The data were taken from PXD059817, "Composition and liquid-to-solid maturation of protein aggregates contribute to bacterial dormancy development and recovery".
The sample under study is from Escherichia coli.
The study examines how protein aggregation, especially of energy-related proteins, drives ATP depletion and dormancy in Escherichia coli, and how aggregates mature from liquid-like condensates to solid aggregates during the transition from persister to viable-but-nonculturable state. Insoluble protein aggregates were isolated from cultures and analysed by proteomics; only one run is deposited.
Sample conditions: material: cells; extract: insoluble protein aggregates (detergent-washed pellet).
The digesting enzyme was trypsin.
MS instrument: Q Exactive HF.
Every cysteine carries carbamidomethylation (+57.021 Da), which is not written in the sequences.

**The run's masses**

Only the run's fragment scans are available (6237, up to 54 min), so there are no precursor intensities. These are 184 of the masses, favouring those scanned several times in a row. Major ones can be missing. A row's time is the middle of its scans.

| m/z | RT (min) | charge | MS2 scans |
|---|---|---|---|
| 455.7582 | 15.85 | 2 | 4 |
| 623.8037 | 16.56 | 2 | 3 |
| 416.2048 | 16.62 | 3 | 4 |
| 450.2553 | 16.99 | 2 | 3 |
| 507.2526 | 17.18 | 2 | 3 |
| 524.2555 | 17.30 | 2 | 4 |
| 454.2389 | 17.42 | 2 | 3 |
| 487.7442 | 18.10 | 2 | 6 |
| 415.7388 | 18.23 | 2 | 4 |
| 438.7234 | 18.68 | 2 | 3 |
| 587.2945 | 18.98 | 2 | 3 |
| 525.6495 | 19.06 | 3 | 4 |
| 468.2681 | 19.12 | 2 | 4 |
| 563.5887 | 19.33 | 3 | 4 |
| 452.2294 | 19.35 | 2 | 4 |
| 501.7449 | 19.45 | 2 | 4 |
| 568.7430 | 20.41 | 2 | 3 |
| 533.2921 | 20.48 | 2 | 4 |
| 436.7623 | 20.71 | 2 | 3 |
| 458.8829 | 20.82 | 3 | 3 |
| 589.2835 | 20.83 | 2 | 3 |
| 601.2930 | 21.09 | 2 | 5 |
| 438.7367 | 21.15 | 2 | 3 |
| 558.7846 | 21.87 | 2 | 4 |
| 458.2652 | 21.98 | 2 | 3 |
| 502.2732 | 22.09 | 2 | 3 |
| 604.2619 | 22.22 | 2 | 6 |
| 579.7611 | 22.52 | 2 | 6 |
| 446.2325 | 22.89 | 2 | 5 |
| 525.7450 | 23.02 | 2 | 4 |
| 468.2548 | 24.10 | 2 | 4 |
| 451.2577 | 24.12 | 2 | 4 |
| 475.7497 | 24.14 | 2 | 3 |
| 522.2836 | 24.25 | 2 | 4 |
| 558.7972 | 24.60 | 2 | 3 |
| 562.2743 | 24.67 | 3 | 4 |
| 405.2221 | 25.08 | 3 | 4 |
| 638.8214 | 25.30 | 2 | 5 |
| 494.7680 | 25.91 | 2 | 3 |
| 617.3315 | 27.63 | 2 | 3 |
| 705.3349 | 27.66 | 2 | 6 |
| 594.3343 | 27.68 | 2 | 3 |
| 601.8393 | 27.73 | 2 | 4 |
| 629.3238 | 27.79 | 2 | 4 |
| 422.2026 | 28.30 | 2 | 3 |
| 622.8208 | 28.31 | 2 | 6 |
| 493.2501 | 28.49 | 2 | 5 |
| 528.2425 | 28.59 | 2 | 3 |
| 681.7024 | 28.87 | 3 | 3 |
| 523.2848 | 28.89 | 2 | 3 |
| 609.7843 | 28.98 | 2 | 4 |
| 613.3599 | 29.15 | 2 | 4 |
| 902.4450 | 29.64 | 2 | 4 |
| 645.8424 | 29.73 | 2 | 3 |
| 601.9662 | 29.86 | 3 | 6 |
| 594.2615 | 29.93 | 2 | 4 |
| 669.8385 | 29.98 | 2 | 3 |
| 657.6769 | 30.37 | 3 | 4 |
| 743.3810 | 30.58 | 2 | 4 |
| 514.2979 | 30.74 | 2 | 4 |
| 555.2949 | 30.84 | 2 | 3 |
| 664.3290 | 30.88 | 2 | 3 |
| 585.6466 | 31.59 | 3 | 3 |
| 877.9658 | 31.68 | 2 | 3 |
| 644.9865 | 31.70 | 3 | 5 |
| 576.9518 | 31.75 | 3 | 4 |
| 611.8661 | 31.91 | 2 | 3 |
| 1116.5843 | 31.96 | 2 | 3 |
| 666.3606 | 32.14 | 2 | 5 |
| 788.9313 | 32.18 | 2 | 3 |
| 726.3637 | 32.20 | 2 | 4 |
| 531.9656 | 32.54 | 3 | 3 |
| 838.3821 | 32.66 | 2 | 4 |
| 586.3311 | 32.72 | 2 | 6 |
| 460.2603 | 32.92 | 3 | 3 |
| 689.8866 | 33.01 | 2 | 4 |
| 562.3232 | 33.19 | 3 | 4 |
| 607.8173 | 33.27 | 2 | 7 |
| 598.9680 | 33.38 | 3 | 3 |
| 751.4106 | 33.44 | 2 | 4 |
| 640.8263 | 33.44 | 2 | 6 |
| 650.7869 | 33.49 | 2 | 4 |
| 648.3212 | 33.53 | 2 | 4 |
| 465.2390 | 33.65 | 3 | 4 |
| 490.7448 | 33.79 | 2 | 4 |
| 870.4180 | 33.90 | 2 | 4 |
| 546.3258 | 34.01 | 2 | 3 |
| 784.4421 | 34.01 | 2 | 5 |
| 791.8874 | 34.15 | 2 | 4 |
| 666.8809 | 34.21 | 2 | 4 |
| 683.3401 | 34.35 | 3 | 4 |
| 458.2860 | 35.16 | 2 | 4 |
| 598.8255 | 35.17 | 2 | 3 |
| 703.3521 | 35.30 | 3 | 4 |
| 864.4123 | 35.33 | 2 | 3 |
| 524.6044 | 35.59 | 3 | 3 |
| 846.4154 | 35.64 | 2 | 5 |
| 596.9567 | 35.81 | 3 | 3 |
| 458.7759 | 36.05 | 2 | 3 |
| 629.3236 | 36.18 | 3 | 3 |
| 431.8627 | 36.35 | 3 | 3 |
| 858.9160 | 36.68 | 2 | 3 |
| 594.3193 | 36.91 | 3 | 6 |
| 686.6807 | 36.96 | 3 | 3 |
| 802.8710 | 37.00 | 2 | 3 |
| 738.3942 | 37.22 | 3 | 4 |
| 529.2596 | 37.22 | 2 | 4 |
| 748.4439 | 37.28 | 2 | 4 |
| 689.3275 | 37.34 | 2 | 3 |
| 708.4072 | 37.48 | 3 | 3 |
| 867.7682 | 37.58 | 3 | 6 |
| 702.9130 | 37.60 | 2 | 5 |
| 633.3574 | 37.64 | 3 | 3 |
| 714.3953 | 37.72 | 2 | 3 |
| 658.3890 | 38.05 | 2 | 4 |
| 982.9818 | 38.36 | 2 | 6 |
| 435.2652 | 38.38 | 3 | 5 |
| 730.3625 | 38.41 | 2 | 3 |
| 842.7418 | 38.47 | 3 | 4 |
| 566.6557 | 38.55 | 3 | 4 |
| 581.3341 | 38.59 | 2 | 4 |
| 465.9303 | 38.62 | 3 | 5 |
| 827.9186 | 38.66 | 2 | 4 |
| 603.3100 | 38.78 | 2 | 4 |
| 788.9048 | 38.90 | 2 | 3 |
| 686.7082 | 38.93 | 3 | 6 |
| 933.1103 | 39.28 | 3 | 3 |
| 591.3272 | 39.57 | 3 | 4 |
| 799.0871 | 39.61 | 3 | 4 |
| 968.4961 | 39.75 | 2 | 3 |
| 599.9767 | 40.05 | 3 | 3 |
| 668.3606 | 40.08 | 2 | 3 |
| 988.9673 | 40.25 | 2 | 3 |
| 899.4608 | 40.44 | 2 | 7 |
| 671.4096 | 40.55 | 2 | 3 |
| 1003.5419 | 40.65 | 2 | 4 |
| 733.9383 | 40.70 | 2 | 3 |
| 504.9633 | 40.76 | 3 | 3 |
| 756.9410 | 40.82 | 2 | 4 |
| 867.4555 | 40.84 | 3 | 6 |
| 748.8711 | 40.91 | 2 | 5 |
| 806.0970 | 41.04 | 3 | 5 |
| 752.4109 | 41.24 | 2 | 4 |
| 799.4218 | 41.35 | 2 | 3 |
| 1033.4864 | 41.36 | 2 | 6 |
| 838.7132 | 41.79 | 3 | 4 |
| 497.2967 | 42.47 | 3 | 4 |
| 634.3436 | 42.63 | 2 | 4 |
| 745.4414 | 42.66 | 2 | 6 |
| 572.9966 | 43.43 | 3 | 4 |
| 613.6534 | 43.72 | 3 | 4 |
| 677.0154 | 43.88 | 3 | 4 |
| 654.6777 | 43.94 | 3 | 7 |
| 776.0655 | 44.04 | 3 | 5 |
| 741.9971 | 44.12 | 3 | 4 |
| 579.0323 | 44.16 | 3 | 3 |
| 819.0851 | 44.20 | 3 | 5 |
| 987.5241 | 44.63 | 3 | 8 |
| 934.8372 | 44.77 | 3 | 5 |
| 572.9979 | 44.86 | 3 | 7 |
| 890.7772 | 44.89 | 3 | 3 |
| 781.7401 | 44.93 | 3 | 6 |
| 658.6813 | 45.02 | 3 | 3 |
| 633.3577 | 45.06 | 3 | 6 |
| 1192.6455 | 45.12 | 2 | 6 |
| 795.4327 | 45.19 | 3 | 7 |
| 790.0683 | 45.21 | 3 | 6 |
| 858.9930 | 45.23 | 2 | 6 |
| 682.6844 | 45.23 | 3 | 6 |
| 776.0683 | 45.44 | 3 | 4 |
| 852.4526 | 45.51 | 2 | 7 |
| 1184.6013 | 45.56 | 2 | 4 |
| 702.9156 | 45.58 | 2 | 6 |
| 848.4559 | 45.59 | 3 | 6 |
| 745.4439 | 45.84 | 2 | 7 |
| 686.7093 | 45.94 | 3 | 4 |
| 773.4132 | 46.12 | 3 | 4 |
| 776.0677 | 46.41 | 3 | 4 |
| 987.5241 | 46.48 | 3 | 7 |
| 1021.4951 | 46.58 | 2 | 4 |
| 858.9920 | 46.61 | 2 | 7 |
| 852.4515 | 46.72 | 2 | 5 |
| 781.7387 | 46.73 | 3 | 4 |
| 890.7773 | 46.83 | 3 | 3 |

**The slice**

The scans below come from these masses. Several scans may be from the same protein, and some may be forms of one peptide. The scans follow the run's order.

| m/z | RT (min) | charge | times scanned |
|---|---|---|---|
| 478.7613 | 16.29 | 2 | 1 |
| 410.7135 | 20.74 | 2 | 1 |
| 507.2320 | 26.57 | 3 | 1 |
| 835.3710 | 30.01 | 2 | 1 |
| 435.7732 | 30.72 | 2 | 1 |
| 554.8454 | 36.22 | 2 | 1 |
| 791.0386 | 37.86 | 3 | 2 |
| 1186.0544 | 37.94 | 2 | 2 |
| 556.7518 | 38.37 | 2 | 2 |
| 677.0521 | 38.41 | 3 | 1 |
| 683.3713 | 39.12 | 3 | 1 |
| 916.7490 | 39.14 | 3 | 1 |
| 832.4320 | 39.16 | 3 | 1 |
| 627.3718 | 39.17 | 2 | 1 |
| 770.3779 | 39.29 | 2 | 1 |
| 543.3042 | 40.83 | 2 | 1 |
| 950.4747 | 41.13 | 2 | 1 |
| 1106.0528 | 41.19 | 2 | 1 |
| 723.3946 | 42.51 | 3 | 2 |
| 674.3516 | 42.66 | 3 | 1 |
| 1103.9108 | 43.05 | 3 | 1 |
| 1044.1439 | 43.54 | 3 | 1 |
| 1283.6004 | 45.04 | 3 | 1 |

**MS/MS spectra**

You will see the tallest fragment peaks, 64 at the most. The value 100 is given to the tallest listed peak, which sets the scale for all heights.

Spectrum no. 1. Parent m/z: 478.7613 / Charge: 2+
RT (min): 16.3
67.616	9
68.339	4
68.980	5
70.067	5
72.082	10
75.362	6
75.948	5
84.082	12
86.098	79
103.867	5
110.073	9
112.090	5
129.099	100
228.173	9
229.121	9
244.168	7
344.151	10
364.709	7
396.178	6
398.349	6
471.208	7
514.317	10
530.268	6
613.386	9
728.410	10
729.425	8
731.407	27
Best hit: LDDVNRPK - 0.99
Peak assignments:
244.168,y2
514.317,y4
613.386,y5
728.410,y6
364.709,y6++
229.121,b2
344.151,b3
70.067,P immonium
72.082,V immonium
84.082,K-NH3 immonium
86.098,L/I immonium
112.090,R-NH3 immonium

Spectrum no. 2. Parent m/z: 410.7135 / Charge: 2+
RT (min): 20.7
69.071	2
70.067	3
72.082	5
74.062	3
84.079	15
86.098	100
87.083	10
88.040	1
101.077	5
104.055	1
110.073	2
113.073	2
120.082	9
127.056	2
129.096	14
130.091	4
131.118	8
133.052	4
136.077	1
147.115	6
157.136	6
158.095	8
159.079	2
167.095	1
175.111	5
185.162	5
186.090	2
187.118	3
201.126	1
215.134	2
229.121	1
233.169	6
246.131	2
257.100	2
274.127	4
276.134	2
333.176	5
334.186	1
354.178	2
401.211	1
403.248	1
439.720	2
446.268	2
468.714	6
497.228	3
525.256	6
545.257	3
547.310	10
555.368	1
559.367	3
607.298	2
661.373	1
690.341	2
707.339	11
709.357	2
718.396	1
Best hit: ICTLGEK - 0.98
Peak assignments:
147.115,y1
333.176,y3
446.268,y4
547.310,y5
707.339,y6
354.178,y6++
274.127,b2
246.131,a2
401.211,internal-TLGE
74.062,T immonium
86.098,L/I immonium

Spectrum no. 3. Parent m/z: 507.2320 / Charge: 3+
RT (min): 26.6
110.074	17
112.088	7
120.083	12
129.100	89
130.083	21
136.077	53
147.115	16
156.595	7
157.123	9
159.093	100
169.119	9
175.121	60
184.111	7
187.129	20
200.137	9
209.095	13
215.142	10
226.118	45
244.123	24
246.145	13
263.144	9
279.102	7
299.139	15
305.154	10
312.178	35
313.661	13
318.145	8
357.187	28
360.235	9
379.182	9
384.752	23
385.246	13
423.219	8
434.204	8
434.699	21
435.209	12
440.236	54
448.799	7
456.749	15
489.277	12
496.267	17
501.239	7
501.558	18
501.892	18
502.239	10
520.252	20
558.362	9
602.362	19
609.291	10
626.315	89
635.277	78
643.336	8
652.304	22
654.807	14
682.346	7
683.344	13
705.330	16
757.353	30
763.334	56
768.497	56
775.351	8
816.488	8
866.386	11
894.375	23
Best hit: RAEYDQMWQHR - 0.99
Peak assignments:
175.121,y1
312.178,y2
156.595,y2++
440.236,y3
626.315,y4
313.661,y4++
757.353,y5
379.182,y5++
357.187,b3
520.252,b4
635.277,b5
318.145,b5++
763.334,b6
894.375,b7
609.291,y4-NH3
434.699,y6-NH3++
502.239,b4-H2O
866.386,a7
501.558,prec-NH3+++
112.088,R-NH3 immonium
136.077,Y immonium
159.093,W immonium
501.892,prec-NH3+++ M+1

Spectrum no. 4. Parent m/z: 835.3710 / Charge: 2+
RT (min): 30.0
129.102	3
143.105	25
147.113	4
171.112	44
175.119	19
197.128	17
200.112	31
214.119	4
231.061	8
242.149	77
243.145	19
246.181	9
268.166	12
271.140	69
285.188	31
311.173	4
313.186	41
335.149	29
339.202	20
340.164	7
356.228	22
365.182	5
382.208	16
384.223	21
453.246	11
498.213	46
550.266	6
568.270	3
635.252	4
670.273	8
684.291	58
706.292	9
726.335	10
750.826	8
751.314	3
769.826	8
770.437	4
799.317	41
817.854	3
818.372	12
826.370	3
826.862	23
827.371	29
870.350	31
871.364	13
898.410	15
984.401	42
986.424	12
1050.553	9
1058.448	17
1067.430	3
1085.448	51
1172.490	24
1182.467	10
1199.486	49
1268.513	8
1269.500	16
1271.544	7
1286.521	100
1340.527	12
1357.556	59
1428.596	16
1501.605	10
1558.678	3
Best hit: IGAAASNTNADWYCR - 0.99
Peak assignments:
175.119,y1
335.149,y2
498.213,y3
684.291,y4
799.317,y5
870.350,y6
984.401,y7
1085.448,y8
1199.486,y9
1286.521,y10
1357.556,y11
1428.596,y12
171.112,b2
242.149,b3
313.186,b4
384.223,b5
1067.430,y8-H2O
1182.467,y9-NH3
1268.513,y10-H2O
1269.500,y10-NH3
635.252,y10-NH3++
1340.527,y11-NH3
670.273,y11-H2O++
706.292,y12-NH3++
769.826,y14-H2O++
453.246,b6-H2O
568.270,b7-NH3
356.228,a5
826.370,prec-H2O++
826.862,prec-NH3++
214.119,internal-AAA
271.140,internal-GAAA
827.371,prec-NH3++ M+1

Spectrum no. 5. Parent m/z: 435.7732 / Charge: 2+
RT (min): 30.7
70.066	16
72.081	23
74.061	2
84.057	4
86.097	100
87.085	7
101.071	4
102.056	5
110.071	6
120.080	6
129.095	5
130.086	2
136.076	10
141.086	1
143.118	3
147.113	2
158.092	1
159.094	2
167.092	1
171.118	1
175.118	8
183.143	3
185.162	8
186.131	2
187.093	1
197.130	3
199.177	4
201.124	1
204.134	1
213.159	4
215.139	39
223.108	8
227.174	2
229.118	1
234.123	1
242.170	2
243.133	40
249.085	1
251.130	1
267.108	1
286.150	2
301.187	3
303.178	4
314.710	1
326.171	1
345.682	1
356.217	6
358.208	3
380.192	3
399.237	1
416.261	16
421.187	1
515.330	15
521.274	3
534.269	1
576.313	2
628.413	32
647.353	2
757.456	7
Best hit: LELVIQR - 0.99
Peak assignments:
175.118,y1
303.178,y2
416.261,y3
515.330,y4
628.413,y5
314.710,y5++
757.456,y6
243.133,b2
356.217,b3
158.092,y1-NH3
286.150,y2-NH3
399.237,y3-NH3
215.139,a2
185.162,internal-LV-CO
213.159,internal-LV
72.081,V immonium
86.097,L/I immonium
101.071,Q immonium
102.056,E immonium

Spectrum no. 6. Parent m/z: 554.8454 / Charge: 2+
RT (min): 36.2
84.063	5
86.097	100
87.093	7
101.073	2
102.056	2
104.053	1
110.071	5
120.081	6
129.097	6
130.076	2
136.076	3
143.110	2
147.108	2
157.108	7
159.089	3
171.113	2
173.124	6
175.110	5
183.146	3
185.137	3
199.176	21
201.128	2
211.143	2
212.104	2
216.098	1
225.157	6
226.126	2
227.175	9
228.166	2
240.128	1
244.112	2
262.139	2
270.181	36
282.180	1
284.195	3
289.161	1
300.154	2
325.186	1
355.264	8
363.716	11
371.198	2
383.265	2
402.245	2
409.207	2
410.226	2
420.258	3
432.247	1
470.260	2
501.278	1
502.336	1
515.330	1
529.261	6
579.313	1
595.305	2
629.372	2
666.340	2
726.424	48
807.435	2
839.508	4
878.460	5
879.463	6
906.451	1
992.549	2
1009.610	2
Best hit: VGLLPNLINR - 0.99
Peak assignments:
289.161,y2
402.245,y3
515.330,y4
629.372,y5
726.424,y6
363.716,y6++
839.508,y7
420.258,y7++
1009.610,y9
270.181,b3
383.265,b4
157.108,y1-H2O
171.113,internal-GL
211.143,internal-LP
212.104,internal-PN
227.175,internal-LL
284.195,internal-GLL
325.186,internal-LPN
86.097,L/I immonium

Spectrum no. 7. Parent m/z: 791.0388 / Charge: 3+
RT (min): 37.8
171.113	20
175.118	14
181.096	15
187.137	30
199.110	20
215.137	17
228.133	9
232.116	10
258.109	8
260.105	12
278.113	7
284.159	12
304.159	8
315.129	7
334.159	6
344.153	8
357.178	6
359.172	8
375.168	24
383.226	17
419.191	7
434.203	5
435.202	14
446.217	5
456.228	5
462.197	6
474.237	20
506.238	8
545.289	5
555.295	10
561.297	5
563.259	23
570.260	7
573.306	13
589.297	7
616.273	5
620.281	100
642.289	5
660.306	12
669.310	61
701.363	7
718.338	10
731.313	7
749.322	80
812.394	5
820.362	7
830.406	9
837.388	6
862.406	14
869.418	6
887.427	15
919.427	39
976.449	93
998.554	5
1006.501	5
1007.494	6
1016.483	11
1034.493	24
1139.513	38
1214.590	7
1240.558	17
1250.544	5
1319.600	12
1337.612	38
Best hit: TLCVVQEGFPTYGGLEGGAMER - 0.99
Peak assignments:
175.118,y1
304.159,y2
435.202,y3
506.238,y4
563.259,y5
620.281,y6
749.322,y7
862.406,y8
919.427,y9
976.449,y10
1139.513,y11
570.260,y11++
1240.558,y12
1337.612,y13
669.310,y13++
215.137,b2
375.168,b3
474.237,b4
573.306,b5
701.363,b6
830.406,b7
887.427,b8
1034.493,b9
731.313,y7-H2O
1319.600,y13-H2O
660.306,y13-H2O++
456.228,b4-H2O
555.295,b5-H2O
812.394,b7-H2O
869.418,b8-H2O
1016.483,b9-H2O
1214.590,b11-H2O
1006.501,a9
171.113,internal-GL
228.133,internal-VQ
258.109,internal-QE
260.105,internal-CV
278.113,internal-YGG
315.129,internal-QEG
357.178,internal-VQE
359.172,internal-CVV
419.191,internal-PTYG
462.197,internal-QEGF
589.297,internal-PTYGGL

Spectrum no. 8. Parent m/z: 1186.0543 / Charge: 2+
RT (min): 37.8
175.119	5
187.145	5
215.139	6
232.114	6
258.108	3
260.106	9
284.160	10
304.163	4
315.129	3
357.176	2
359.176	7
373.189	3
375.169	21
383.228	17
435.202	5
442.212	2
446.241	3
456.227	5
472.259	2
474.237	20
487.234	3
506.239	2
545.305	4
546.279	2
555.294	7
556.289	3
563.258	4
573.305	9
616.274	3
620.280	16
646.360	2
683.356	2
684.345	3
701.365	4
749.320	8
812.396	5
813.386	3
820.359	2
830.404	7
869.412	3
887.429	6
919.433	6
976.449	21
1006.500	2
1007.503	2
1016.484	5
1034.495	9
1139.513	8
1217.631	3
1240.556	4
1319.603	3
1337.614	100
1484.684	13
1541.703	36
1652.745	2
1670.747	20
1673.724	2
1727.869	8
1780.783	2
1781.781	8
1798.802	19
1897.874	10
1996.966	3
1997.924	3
The same neutral mass as scan 7, at another charge and at about the same time. Recurring here: that scan's y5, y6, y7, y9, y10, y11, y12 and y13.
Best hit: TLCVVQEGFPTYGGLEGGAMER - 0.99
Peak assignments:
175.119,y1
304.163,y2
435.202,y3
506.239,y4
563.258,y5
620.280,y6
749.320,y7
919.433,y9
976.449,y10
1139.513,y11
1240.556,y12
1337.614,y13
1484.684,y14
1541.703,y15
1670.747,y16
1798.802,y17
1897.874,y18
215.139,b2
375.169,b3
474.237,b4
573.305,b5
701.365,b6
830.404,b7
887.429,b8
1034.495,b9
1319.603,y13-H2O
1652.745,y16-H2O
1780.783,y17-H2O
1781.781,y17-NH3
456.227,b4-H2O
555.294,b5-H2O
683.356,b6-H2O
812.396,b7-H2O
813.386,b7-NH3
869.412,b8-H2O
1016.484,b9-H2O
187.145,a2
446.241,a4
1006.500,a9
258.108,internal-QE
260.106,internal-CV
315.129,internal-QEG
357.176,internal-VQE
359.176,internal-CVV
373.189,internal-LCV
472.259,internal-LCVV
487.234,internal-CVVQ
1007.503,a9 M+1

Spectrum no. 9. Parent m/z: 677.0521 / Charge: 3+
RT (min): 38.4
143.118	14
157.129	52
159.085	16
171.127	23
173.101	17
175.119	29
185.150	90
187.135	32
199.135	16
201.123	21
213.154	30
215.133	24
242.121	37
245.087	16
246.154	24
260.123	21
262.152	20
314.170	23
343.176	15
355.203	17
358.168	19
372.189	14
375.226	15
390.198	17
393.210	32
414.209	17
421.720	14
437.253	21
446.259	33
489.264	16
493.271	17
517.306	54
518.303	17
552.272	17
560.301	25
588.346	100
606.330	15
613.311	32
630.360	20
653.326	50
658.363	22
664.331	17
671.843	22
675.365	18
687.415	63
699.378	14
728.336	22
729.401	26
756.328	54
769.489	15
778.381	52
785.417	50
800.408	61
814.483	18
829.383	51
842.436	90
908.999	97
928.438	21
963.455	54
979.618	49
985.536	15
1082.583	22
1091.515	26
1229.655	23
Best hit: VLPDRIETGTFLVAAAISR - 0.90
Peak assignments:
175.119,y1
262.152,y2
517.306,y5
588.346,y6
687.415,y7
908.999,y17++
1082.583,b10
1229.655,b11
606.330,b11-H2O++
260.123,internal-TGT
Another precursor seems to contribute: EFHLDNPSQYFTDYVR (3+, m/z 677.64): y3 437.253, y5 653.326, b6 756.328, y7 963.455, y8 1091.515

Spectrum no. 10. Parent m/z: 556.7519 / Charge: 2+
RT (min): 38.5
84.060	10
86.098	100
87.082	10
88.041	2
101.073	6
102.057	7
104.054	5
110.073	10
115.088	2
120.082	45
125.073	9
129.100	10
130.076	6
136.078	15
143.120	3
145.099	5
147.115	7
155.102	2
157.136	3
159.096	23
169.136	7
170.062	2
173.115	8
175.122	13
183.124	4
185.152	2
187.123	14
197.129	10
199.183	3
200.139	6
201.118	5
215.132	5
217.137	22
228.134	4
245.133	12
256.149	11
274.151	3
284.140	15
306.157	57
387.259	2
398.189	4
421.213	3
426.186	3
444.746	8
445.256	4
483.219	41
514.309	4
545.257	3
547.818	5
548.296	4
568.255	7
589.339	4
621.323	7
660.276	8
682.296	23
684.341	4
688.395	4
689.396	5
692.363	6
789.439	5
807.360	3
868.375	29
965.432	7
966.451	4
Best hit: FPWNFDMR - 0.99
Peak assignments:
175.122,y1
306.157,y2
568.255,y4
682.296,y5
868.375,y6
965.432,y7
483.219,y7++
245.133,b2
545.257,b4
807.360,b6
426.186,y6-NH3++
217.137,a2
660.276,internal-PWNFD
88.041,D immonium
104.054,M immonium
120.082,F immonium

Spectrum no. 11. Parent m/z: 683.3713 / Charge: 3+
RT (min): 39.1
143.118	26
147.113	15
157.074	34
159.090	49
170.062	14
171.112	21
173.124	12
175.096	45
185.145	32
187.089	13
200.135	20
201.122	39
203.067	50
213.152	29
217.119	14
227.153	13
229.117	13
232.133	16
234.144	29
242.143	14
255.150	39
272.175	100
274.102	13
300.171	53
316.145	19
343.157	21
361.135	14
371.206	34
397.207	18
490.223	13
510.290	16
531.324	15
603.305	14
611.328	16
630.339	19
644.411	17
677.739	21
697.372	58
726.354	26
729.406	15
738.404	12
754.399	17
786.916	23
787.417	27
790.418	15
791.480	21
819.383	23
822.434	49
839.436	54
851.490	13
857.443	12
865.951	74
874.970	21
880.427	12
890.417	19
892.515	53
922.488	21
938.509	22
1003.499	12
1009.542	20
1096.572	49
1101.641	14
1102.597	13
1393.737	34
Best hit: WLAVANPSLSAVLDEHLGR - 0.90
Peak assignments:
611.328,y5
726.354,y6
938.509,y8
1009.542,y9
1096.572,y10
1393.737,y13
697.372,y13++
754.399,y14++
874.970,y17++
300.171,b2
371.206,b3
839.436,b8
865.951,y17-H2O++
272.175,a2
159.090,W immonium
Another precursor seems to contribute: SDLSADINEHLIVELYSK (3+, m/z 682.68): y1 147.113, b2 203.067, y2 234.144, y3 397.207, y4 510.290, y6 738.404, y7 851.490

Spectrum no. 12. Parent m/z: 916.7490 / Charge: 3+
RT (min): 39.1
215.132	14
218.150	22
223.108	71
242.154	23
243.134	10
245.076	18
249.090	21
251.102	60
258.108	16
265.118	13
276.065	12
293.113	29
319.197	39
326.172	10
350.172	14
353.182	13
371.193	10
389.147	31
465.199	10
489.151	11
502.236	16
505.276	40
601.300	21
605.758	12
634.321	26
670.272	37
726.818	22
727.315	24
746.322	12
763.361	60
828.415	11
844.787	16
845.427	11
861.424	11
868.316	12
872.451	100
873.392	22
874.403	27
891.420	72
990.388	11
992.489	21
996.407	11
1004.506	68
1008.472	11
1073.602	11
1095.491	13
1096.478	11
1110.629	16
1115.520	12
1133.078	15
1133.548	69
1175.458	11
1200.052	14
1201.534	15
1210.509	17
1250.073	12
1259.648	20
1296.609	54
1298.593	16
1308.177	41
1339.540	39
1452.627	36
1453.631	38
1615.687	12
Best hit: SYVDCQDKVDELYELQEEWTAK - 0.99
Peak assignments:
218.150,y2
319.197,y3
505.276,y4
634.321,y5
763.361,y6
891.420,y7
1004.506,y8
1133.548,y9
1296.609,y10
1200.052,y19++
251.102,b2
350.172,b3
465.199,b4
868.316,b7
996.407,b8
1095.491,b9
1210.509,b10
605.758,b10++
1339.540,b11
670.272,b11++
1452.627,b12
726.818,b12++
1615.687,b13
874.403,y7-NH3
223.108,a2
243.134,internal-EL
245.076,internal-DE
258.108,internal-QE
265.118,internal-YE-CO
276.065,internal-DC
293.113,internal-YE
353.182,internal-ELQ-H2O
371.193,internal-ELQ
727.315,b12++ M+1
1453.631,b12 M+1

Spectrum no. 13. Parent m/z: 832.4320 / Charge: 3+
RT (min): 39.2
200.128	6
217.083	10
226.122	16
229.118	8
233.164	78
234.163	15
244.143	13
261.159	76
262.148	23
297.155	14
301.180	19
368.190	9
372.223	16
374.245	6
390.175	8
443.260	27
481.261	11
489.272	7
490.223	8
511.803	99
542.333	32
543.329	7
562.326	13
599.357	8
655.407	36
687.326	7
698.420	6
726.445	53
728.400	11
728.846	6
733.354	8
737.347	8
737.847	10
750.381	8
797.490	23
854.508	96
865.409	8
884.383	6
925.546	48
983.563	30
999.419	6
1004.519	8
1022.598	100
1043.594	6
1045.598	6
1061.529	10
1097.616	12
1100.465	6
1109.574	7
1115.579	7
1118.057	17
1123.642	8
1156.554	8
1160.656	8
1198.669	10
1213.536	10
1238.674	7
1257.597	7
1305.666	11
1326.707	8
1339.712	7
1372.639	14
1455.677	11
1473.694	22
Best hit: LFIDNFDKYTDTPAGAALVAAGPK - 0.99
Peak assignments:
372.223,y4
443.260,y5
542.333,y6
655.407,y7
726.445,y8
797.490,y9
854.508,y10
925.546,y11
1022.598,y12
511.803,y12++
1123.642,y13
562.326,y13++
1238.674,y14
1339.712,y15
1061.529,y21++
1118.057,y22++
261.159,b2
374.245,b3
489.272,b4
750.381,b6
865.409,b7
1156.554,b9
1257.597,b10
1372.639,b11
1473.694,b12
737.347,b12++
733.354,b6-NH3
1455.677,b12-H2O
233.164,a2
217.083,internal-TD
229.118,internal-ID
297.155,internal-PAGA
368.190,internal-PAGAA
737.847,b12++ M+1

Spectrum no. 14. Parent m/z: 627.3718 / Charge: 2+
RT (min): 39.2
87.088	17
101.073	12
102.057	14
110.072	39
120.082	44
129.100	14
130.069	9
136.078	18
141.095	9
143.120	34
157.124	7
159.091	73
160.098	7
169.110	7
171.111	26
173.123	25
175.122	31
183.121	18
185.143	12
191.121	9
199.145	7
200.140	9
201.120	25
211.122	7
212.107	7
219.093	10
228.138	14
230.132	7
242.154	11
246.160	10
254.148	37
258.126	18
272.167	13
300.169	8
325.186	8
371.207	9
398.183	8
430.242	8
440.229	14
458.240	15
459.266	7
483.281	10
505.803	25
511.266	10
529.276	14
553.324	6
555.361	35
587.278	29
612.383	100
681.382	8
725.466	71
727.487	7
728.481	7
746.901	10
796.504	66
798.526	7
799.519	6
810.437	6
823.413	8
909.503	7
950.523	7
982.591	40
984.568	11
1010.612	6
Best hit: ASIWALGPLVAR - 0.99
Peak assignments:
175.122,y1
555.361,y5
612.383,y6
725.466,y7
796.504,y8
982.591,y9
458.240,b4
529.276,b5
483.281,y9-NH3++
254.148,b3-H2O
440.229,b4-H2O
511.266,b5-H2O
430.242,a4
171.111,internal-LG
258.126,internal-WA
300.169,internal-IW
371.207,internal-IWA
159.091,W immonium

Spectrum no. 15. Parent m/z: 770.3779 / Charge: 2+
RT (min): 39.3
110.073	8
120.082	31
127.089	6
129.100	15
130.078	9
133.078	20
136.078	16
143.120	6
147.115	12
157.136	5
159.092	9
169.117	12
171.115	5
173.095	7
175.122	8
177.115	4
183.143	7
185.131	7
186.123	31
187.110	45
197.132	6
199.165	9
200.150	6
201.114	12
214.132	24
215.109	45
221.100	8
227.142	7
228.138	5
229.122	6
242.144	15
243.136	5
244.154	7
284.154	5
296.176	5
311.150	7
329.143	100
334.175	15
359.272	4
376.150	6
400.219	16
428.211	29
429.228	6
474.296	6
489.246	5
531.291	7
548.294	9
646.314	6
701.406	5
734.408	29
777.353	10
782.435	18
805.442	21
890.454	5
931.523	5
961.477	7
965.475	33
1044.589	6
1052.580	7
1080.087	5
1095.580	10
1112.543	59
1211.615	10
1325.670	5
Best hit: DVNVFCAPYDLVK - 0.99
Peak assignments:
147.115,y1
359.272,y3
474.296,y4
734.408,y6
805.442,y7
965.475,y8
1112.543,y9
1211.615,y10
1325.670,y11
329.143,b3
428.211,b4
187.110,a2
400.219,a4
376.150,internal-PYD
120.082,F immonium
136.078,Y immonium

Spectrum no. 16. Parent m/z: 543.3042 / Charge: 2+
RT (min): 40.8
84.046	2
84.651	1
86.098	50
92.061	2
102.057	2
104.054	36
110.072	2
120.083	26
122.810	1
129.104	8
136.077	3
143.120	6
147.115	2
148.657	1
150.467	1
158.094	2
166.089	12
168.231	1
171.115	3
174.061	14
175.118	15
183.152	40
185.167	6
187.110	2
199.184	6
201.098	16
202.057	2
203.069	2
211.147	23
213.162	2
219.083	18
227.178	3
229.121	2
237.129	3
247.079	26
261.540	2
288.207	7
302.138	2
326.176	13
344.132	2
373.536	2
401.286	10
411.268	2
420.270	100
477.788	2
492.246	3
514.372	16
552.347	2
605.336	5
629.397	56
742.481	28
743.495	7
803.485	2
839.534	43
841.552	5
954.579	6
Best hit: MDPLDILIR - 0.99
Peak assignments:
175.118,y1
288.207,y2
401.286,y3
514.372,y4
629.397,y5
742.481,y6
839.534,y7
420.270,y7++
954.579,y8
477.788,y8++
247.079,b2
344.132,b3
158.094,y1-NH3
411.268,y7-H2O++
219.083,a2
86.098,L/I immonium
104.054,M immonium

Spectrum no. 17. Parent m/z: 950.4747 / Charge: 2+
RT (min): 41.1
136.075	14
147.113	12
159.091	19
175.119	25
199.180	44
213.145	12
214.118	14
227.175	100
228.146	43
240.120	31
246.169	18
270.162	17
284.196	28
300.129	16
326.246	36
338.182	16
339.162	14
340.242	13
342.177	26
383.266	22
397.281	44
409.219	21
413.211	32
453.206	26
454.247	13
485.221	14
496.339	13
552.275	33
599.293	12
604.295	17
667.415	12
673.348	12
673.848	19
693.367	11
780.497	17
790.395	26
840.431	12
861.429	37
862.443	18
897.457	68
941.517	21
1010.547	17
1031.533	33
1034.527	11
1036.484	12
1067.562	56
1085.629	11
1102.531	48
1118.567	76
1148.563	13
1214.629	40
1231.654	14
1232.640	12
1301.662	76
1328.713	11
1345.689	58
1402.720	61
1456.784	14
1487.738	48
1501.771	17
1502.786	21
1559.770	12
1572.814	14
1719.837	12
Best hit: LNNAWSFGLGFNAVYAR - 0.99
Peak assignments:
175.119,y1
409.219,y3
693.367,y6
840.431,y7
897.457,y8
1010.547,y9
1067.562,y10
1214.629,y11
1301.662,y12
1487.738,y13
342.177,b3
413.211,b4
599.293,b5
228.146,y2-H2O
300.129,internal-NNA
136.075,Y immonium
159.091,W immonium
Another precursor seems to contribute: ILVAVGNISGIASVDDQVK (2+, m/z 949.53): y1 147.113, b2 227.175, b3 326.246, b4 397.281, y5 604.295, b7 667.415, b8 780.497, y7 790.395, y8 861.429, y10 1031.533, y11 1118.567, y12 1231.654, y13 1345.689, y14 1402.720, y16 1572.814

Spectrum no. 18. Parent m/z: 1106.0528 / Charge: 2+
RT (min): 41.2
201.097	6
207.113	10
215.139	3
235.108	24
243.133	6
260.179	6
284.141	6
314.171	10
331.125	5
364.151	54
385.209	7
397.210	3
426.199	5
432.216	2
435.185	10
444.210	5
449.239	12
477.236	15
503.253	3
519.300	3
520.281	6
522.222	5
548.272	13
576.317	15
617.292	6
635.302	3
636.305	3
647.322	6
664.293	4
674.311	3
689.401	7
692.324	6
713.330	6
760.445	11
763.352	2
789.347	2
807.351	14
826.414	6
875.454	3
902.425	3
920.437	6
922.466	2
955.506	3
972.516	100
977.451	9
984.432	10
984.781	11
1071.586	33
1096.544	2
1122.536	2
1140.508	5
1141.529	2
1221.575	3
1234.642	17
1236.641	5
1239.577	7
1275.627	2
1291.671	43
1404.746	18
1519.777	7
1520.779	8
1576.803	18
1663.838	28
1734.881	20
Best hit: YAEIASGDLGYVPDALGCVLK - 0.99
Peak assignments:
519.300,y4
576.317,y5
689.401,y6
760.445,y7
875.454,y8
972.516,y9
1071.586,y10
1234.642,y11
1291.671,y12
1404.746,y13
1519.777,y14
1576.803,y15
1663.838,y16
1734.881,y17
235.108,b2
364.151,b3
477.236,b4
548.272,b5
635.302,b6
692.324,b7
807.351,b8
920.437,b9
977.451,b10
1140.508,b11
1239.577,b12
955.506,y9-NH3
617.292,b6-H2O
674.311,b7-H2O
789.347,b8-H2O
902.425,b9-H2O
1221.575,b12-H2O
207.113,a2
449.239,a4
215.139,internal-EI-CO
243.133,internal-EI
314.171,internal-AEI
331.125,internal-ASGD
385.209,internal-AEIA
397.210,internal-PDAL
1520.779,y14 M+1

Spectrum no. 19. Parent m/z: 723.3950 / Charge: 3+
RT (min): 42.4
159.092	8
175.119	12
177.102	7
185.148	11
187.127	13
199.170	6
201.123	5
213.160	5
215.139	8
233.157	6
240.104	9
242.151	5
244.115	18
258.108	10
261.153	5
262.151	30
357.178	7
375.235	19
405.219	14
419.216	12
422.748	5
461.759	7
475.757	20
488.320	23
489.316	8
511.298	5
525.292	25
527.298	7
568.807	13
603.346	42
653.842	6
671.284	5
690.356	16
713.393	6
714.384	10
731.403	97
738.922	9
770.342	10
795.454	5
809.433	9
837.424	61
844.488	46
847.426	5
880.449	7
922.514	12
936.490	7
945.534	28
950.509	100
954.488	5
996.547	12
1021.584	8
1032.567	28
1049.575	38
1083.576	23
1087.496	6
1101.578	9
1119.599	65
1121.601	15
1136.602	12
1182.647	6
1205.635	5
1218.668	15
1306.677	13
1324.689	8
Best hit: LRQEYFLVSSTIQDILSR - 0.99
Peak assignments:
175.119,y1
262.151,y2
375.235,y3
488.320,y4
603.346,y5
731.403,y6
844.488,y7
422.748,y7++
945.534,y8
1032.567,y9
1119.599,y10
1218.668,y11
527.298,b4
690.356,b5
837.424,b6
419.216,b6++
950.509,b7
475.757,b7++
1049.575,b8
525.292,b8++
1136.602,b9
568.807,b9++
1324.689,b11
713.393,y6-H2O
714.384,y6-NH3
1205.635,b10-H2O
1306.677,b11-H2O
653.842,b11-H2O++
809.433,a6
922.514,a7
1021.584,a8
201.123,internal-LS
213.160,internal-LV
215.139,internal-TI
242.151,internal-IQ
258.108,internal-QE
357.178,internal-IQD

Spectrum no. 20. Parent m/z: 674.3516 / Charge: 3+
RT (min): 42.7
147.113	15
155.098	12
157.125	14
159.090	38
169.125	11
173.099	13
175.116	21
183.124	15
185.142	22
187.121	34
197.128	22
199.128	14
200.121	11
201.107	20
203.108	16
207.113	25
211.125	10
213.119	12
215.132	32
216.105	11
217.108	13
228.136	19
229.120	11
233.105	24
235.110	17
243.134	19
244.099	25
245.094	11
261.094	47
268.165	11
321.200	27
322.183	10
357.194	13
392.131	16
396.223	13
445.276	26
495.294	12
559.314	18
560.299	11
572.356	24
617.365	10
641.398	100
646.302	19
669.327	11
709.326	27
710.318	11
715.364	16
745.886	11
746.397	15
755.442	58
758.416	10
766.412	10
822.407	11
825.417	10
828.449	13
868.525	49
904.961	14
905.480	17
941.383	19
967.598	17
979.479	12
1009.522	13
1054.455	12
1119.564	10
Best hit: MEMVSFSELVLNPVAQVK - 0.99
Peak assignments:
147.113,y1
445.276,y4
641.398,y6
321.200,y6++
755.442,y7
868.525,y8
967.598,y9
392.131,b3
941.383,b8
1054.455,b9
268.165,internal-PVA
396.223,internal-PVAQ
495.294,internal-PVAQV

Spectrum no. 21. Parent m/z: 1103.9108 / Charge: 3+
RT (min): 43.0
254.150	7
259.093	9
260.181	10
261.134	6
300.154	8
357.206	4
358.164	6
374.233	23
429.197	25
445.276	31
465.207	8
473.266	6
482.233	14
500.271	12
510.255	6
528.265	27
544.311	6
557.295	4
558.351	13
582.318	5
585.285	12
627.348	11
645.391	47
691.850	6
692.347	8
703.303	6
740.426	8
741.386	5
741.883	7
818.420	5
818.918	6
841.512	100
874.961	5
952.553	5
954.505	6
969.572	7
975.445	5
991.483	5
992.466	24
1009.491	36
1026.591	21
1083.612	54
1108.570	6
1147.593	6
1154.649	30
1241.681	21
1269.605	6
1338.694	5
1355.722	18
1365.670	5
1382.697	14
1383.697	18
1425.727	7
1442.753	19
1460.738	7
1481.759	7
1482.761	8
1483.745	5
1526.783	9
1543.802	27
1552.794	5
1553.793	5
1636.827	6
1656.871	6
Best hit: GIEEVGPNNVPYIVATITSNSAGGQPVSLANLK - 0.99
Peak assignments:
445.276,y4
645.391,y6
841.512,y8
969.572,y9
1026.591,y10
1083.612,y11
1154.649,y12
1241.681,y13
1355.722,y14
1442.753,y15
1543.802,y16
300.154,b3
429.197,b4
528.265,b5
585.285,b6
1009.491,b10
1269.605,b12
1382.697,b13
1481.759,b14
1552.794,b15
1338.694,y14-NH3
1425.727,y15-NH3
1526.783,y16-NH3
510.255,b5-H2O
991.483,b10-H2O
992.466,b10-NH3
1365.670,b13-NH3
1636.827,b16-NH3
500.271,a5
557.295,a6
254.150,internal-VGP
259.093,internal-EE
544.311,internal-PYIVA
1383.697,b13 M+1
1482.761,b14 M+1
1553.793,b15 M+1

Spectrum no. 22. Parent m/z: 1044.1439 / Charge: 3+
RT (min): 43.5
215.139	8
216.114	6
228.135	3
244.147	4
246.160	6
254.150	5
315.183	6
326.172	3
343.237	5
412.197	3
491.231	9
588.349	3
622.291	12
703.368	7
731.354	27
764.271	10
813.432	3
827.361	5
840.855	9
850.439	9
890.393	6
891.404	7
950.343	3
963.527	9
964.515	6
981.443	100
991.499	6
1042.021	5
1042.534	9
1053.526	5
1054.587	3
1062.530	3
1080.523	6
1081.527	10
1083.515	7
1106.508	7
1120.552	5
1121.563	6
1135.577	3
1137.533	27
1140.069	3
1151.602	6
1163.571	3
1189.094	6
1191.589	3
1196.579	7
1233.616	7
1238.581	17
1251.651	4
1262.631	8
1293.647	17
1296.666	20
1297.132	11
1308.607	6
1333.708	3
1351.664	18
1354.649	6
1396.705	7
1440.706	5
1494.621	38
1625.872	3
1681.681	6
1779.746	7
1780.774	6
Best hit: LPMNFQPYDSDADWVITGVPFDMATSGR - 0.90
Peak assignments:
622.291,y6
981.443,y9
491.231,y9++
1080.523,y10
1137.533,y11
1238.581,y12
1351.664,y13
731.354,b6
1106.508,b9
1494.621,b13
1779.746,b15
215.139,internal-IT
254.150,internal-GVP

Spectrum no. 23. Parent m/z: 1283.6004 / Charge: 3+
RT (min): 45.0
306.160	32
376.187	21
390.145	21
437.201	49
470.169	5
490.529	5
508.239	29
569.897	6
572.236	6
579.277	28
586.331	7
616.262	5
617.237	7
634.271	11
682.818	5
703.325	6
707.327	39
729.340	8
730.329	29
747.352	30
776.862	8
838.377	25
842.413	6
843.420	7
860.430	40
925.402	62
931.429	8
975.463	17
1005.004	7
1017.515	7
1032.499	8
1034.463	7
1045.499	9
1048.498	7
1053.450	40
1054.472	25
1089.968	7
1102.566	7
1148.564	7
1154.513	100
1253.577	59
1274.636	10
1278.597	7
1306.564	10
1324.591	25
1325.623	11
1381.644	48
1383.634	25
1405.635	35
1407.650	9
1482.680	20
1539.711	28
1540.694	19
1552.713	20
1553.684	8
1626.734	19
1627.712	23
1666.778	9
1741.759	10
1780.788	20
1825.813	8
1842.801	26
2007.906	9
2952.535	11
Best hit: SGMNPFLLDSEDVFIDLLTDSGTGAVTQSMQAAMMR - 0.99
Peak assignments:
306.160,y2
437.201,y3
508.239,y4
579.277,y5
707.327,y6
838.377,y7
925.402,y8
1053.450,y9
1154.513,y10
1253.577,y11
1324.591,y12
1381.644,y13
1482.680,y14
1539.711,y15
1626.734,y16
1741.759,y17
1842.801,y18
390.145,b4
634.271,b6
747.352,b7
860.430,b8
975.463,b9
1306.564,b12
1405.635,b13
1552.713,b14
1780.788,b16
682.818,y13-NH3++
1825.813,y18-NH3
470.169,b5-NH3
616.262,b6-H2O
617.237,b6-NH3
729.340,b7-H2O
730.329,b7-NH3
842.413,b8-H2O
843.420,b8-NH3
376.187,internal-FID

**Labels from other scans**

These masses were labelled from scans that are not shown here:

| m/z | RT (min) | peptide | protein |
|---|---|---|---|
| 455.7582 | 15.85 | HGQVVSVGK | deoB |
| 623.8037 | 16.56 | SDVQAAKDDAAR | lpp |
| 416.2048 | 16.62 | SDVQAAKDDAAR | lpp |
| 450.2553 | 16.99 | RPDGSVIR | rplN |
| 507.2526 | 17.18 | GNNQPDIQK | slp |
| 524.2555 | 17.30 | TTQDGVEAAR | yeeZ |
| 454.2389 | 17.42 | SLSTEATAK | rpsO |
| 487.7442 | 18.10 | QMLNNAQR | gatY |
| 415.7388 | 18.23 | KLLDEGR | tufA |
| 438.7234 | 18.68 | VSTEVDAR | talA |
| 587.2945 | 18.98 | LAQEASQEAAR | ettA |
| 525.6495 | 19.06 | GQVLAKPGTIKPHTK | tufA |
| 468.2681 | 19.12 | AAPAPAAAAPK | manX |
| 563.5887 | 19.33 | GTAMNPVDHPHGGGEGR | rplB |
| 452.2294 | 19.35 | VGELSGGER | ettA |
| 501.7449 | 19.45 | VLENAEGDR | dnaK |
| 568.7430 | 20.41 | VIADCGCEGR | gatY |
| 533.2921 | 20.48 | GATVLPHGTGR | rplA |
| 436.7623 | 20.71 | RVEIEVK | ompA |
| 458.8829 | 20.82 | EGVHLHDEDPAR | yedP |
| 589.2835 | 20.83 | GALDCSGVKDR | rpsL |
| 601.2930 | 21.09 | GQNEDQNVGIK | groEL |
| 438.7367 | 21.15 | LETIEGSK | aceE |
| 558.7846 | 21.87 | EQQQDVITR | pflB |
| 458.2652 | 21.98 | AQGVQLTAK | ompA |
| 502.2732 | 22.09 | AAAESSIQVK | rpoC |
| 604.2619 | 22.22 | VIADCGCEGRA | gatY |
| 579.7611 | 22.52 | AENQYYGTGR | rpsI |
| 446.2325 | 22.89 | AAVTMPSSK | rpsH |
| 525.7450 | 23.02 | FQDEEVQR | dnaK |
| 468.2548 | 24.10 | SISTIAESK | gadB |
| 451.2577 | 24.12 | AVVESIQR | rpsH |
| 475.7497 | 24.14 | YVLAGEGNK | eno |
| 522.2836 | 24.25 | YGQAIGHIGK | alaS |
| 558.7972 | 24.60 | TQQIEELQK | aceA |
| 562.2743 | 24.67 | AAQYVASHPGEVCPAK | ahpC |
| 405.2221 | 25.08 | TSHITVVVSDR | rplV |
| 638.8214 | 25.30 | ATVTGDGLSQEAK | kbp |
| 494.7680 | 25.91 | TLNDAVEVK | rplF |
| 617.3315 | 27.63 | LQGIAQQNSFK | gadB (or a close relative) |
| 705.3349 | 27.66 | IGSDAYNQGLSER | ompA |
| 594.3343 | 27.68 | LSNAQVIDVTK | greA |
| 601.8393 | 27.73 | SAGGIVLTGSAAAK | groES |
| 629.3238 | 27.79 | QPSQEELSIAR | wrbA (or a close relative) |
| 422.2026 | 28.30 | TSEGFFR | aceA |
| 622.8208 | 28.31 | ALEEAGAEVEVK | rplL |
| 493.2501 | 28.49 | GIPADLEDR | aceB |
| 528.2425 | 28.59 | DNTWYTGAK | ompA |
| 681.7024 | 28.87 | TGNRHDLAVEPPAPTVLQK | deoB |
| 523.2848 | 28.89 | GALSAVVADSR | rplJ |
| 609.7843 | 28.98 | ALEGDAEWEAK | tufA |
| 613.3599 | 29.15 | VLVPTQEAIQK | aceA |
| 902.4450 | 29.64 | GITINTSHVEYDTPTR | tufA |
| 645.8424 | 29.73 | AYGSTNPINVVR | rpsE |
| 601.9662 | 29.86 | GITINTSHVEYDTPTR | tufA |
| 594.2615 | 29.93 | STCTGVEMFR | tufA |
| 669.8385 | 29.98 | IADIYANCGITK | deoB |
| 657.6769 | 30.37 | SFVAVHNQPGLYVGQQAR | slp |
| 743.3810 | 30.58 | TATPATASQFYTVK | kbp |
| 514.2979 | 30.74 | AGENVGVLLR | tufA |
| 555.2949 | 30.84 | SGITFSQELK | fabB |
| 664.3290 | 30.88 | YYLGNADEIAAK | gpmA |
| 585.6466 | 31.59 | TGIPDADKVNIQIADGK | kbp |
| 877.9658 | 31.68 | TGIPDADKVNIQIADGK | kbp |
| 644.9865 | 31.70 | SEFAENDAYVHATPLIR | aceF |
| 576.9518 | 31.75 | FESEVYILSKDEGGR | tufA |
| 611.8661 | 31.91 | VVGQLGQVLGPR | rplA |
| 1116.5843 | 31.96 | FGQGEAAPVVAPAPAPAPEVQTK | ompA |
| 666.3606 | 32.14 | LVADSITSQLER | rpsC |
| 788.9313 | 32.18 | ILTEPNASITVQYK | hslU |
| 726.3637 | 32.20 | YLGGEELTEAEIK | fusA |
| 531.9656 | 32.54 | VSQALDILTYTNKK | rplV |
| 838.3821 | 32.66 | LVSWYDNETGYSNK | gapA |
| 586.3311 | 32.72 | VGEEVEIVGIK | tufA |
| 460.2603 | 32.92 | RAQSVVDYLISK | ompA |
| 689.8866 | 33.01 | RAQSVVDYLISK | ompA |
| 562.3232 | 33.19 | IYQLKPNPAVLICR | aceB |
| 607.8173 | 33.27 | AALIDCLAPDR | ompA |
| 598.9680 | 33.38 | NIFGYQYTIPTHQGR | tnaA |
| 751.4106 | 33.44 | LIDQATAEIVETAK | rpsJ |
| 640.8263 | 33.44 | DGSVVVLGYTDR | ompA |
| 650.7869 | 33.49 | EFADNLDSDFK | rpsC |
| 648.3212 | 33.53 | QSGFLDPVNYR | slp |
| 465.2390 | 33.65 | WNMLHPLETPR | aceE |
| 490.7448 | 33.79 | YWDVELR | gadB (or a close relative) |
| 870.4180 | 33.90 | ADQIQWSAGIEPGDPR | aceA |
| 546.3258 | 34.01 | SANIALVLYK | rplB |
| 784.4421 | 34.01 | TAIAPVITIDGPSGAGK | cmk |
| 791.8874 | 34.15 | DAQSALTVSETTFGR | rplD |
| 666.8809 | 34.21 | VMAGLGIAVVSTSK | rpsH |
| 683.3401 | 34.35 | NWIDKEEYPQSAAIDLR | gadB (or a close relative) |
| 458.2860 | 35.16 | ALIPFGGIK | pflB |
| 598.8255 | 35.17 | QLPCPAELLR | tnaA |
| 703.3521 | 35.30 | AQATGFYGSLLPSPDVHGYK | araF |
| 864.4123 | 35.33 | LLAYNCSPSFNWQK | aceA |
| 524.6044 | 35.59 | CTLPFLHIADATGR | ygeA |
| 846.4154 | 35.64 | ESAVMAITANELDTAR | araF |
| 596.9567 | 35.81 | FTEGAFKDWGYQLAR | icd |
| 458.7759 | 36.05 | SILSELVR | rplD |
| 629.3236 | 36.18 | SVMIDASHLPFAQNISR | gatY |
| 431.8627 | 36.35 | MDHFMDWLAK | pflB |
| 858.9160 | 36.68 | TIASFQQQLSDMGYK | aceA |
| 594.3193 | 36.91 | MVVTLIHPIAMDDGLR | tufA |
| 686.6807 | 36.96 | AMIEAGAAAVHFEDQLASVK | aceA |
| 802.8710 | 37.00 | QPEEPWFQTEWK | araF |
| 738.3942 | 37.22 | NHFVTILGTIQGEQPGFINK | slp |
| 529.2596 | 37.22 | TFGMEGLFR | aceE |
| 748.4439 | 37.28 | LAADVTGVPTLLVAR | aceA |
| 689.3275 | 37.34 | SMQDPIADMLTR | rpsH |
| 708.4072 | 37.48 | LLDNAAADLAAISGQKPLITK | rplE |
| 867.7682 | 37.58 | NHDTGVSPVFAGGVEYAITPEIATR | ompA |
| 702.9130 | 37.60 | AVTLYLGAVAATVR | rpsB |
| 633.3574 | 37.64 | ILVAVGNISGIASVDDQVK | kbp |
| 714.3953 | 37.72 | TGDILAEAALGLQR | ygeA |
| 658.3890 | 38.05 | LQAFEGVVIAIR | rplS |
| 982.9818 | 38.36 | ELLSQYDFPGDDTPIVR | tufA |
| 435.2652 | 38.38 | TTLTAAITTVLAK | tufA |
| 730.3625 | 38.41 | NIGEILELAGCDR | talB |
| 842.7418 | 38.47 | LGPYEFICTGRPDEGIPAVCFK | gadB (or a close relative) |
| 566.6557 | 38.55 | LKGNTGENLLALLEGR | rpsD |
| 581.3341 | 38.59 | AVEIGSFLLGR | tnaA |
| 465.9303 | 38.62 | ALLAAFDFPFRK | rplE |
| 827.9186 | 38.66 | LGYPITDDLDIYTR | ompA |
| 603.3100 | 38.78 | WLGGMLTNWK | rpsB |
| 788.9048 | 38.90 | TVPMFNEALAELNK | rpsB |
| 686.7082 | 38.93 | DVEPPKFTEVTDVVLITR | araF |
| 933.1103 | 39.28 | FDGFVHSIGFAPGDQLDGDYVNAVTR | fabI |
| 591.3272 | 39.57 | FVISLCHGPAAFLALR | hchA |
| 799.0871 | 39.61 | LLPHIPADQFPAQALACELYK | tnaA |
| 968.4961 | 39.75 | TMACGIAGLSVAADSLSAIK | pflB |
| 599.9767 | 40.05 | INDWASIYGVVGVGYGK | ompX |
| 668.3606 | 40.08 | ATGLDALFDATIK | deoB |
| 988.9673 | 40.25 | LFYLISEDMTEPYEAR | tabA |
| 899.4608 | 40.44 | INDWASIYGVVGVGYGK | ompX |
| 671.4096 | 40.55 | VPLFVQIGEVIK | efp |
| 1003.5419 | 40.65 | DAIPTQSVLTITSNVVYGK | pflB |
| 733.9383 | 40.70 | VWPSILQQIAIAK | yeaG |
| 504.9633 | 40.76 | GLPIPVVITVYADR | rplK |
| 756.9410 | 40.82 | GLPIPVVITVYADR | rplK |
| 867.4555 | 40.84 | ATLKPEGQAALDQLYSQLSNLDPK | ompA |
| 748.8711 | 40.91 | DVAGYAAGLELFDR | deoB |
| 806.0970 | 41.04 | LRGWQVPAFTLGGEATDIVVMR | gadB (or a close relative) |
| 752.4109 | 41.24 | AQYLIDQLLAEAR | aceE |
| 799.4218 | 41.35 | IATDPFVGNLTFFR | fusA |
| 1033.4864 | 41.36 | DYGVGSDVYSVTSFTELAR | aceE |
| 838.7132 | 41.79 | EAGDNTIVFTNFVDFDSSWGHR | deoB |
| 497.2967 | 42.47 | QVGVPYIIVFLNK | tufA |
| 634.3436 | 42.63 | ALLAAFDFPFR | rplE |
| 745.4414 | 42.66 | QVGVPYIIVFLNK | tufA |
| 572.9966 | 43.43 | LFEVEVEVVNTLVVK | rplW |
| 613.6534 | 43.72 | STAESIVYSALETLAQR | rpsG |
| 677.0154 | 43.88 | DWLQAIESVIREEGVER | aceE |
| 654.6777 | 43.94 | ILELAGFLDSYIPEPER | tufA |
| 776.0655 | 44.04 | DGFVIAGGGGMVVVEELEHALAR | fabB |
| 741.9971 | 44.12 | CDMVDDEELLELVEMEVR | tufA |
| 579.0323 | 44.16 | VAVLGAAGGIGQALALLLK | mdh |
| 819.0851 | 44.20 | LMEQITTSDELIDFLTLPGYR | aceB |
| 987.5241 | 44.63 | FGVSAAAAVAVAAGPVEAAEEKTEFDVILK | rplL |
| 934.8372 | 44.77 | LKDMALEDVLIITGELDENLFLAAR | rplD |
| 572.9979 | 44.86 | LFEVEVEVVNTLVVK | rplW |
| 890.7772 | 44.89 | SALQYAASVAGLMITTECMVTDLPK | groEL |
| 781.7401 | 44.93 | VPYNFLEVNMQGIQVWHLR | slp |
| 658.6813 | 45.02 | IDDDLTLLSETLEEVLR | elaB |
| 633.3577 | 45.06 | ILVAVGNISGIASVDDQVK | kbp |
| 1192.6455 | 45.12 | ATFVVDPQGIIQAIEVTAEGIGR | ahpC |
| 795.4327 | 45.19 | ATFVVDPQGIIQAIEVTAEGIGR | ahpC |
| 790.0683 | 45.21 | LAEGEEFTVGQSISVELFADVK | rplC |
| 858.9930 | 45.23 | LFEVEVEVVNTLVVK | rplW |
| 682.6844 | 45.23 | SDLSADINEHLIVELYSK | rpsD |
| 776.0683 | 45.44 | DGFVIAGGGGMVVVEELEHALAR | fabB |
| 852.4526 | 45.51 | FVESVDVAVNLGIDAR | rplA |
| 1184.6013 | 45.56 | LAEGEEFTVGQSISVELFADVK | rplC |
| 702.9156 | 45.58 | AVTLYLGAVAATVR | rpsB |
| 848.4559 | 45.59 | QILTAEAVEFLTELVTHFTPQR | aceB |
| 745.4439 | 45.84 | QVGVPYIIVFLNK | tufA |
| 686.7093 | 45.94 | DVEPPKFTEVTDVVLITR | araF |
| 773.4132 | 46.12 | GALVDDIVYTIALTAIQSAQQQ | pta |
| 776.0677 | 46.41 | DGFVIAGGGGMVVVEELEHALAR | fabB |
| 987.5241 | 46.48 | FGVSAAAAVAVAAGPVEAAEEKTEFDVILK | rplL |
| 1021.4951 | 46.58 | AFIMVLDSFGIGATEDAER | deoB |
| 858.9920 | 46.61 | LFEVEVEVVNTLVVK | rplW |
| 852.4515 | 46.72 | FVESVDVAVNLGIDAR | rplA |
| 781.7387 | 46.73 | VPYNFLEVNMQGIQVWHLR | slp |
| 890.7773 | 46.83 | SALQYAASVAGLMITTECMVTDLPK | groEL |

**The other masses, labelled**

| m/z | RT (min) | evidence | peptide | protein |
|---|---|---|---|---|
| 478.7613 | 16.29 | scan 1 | LDDVNRPK | pssA |
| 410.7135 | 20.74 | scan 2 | ICTLGEK | gyrB |
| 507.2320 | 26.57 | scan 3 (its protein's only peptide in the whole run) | RAEYDQMWQHR | cbpA (rests on one peptide) |
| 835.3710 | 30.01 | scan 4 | IGAAASNTNADWYCR | pssA |
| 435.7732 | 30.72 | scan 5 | LELVIQR | gyrB |
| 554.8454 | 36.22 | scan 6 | VGLLPNLINR | oppF |
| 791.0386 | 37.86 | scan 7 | TLCVVQEGFPTYGGLEGGAMER | tnaA |
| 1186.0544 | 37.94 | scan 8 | TLCVVQEGFPTYGGLEGGAMER | tnaA |
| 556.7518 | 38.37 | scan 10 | FPWNFDMR | speB |
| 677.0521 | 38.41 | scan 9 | VLPDRIETGTFLVAAAISR | murA |
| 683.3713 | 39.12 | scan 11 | WLAVANPSLSAVLDEHLGR | glgP |
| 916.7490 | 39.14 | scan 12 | SYVDCQDKVDELYELQEEWTAK | glgP |
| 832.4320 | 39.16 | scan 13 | LFIDNFDKYTDTPAGAALVAAGPK | pckA |
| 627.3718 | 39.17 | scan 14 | ASIWALGPLVAR | murA |
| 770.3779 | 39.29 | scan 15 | DVNVFCAPYDLVK | murA |
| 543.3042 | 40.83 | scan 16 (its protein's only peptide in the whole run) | MDPLDILIR | treF (rests on one peptide) |
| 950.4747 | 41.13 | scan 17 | LNNAWSFGLGFNAVYAR | fadL |
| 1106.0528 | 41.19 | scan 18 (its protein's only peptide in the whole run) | YAEIASGDLGYVPDALGCVLK | yaeP (rests on one peptide) |
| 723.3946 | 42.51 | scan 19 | LRQEYFLVSSTIQDILSR | glgP |
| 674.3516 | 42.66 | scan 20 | MEMVSFSELVLNPVAQVK | cydA |
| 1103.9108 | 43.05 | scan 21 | GIEEVGPNNVPYIVATITSNSAGGQPVSLANLK | tnaA |
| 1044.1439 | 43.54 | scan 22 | LPMNFQPYDSDADWVITGVPFDMATSGR | speB |
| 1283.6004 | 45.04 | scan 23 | SGMNPFLLDSEDVFIDLLTDSGTGAVTQSMQAAMMR | tnaA |

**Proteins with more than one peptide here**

- Scans 1 and 4: 2 peptides of CDP-diacylglycerol--serine O-phosphatidyltransferase PssA (pssA, P23830). These scans cover residues 97-111 and 200-207 of its 451 residues.
- Scans 2 and 5: 2 peptides of DNA gyrase subunit B (gyrB, P0AES7). These scans cover residues 130-136 and 690-696 of its 804 residues.
- Scans 7, 8, 21 and 23: 3 peptides of Tryptophanase (tnaA, Q8XB34). These scans cover residues 34-69, 179-211 and 296-317 of its 471 residues.
- Scans 9, 14 and 15: 3 peptides of UDP-N-acetylglucosamine 1-carboxyvinyltransferase (murA, Q8X9J9). These scans cover residues 76-88, 92-103 and 228-246 of its 419 residues.
- Scans 10 and 22: 2 peptides of Agmatinase (speB, P60652). These scans cover residues 22-49 and 73-80 of its 306 residues.
- Scans 11, 12 and 19: 3 peptides of Glycogen phosphorylase (glgP, P0AC86). These scans cover residues 283-300, 473-491 and 762-783 of its 815 residues.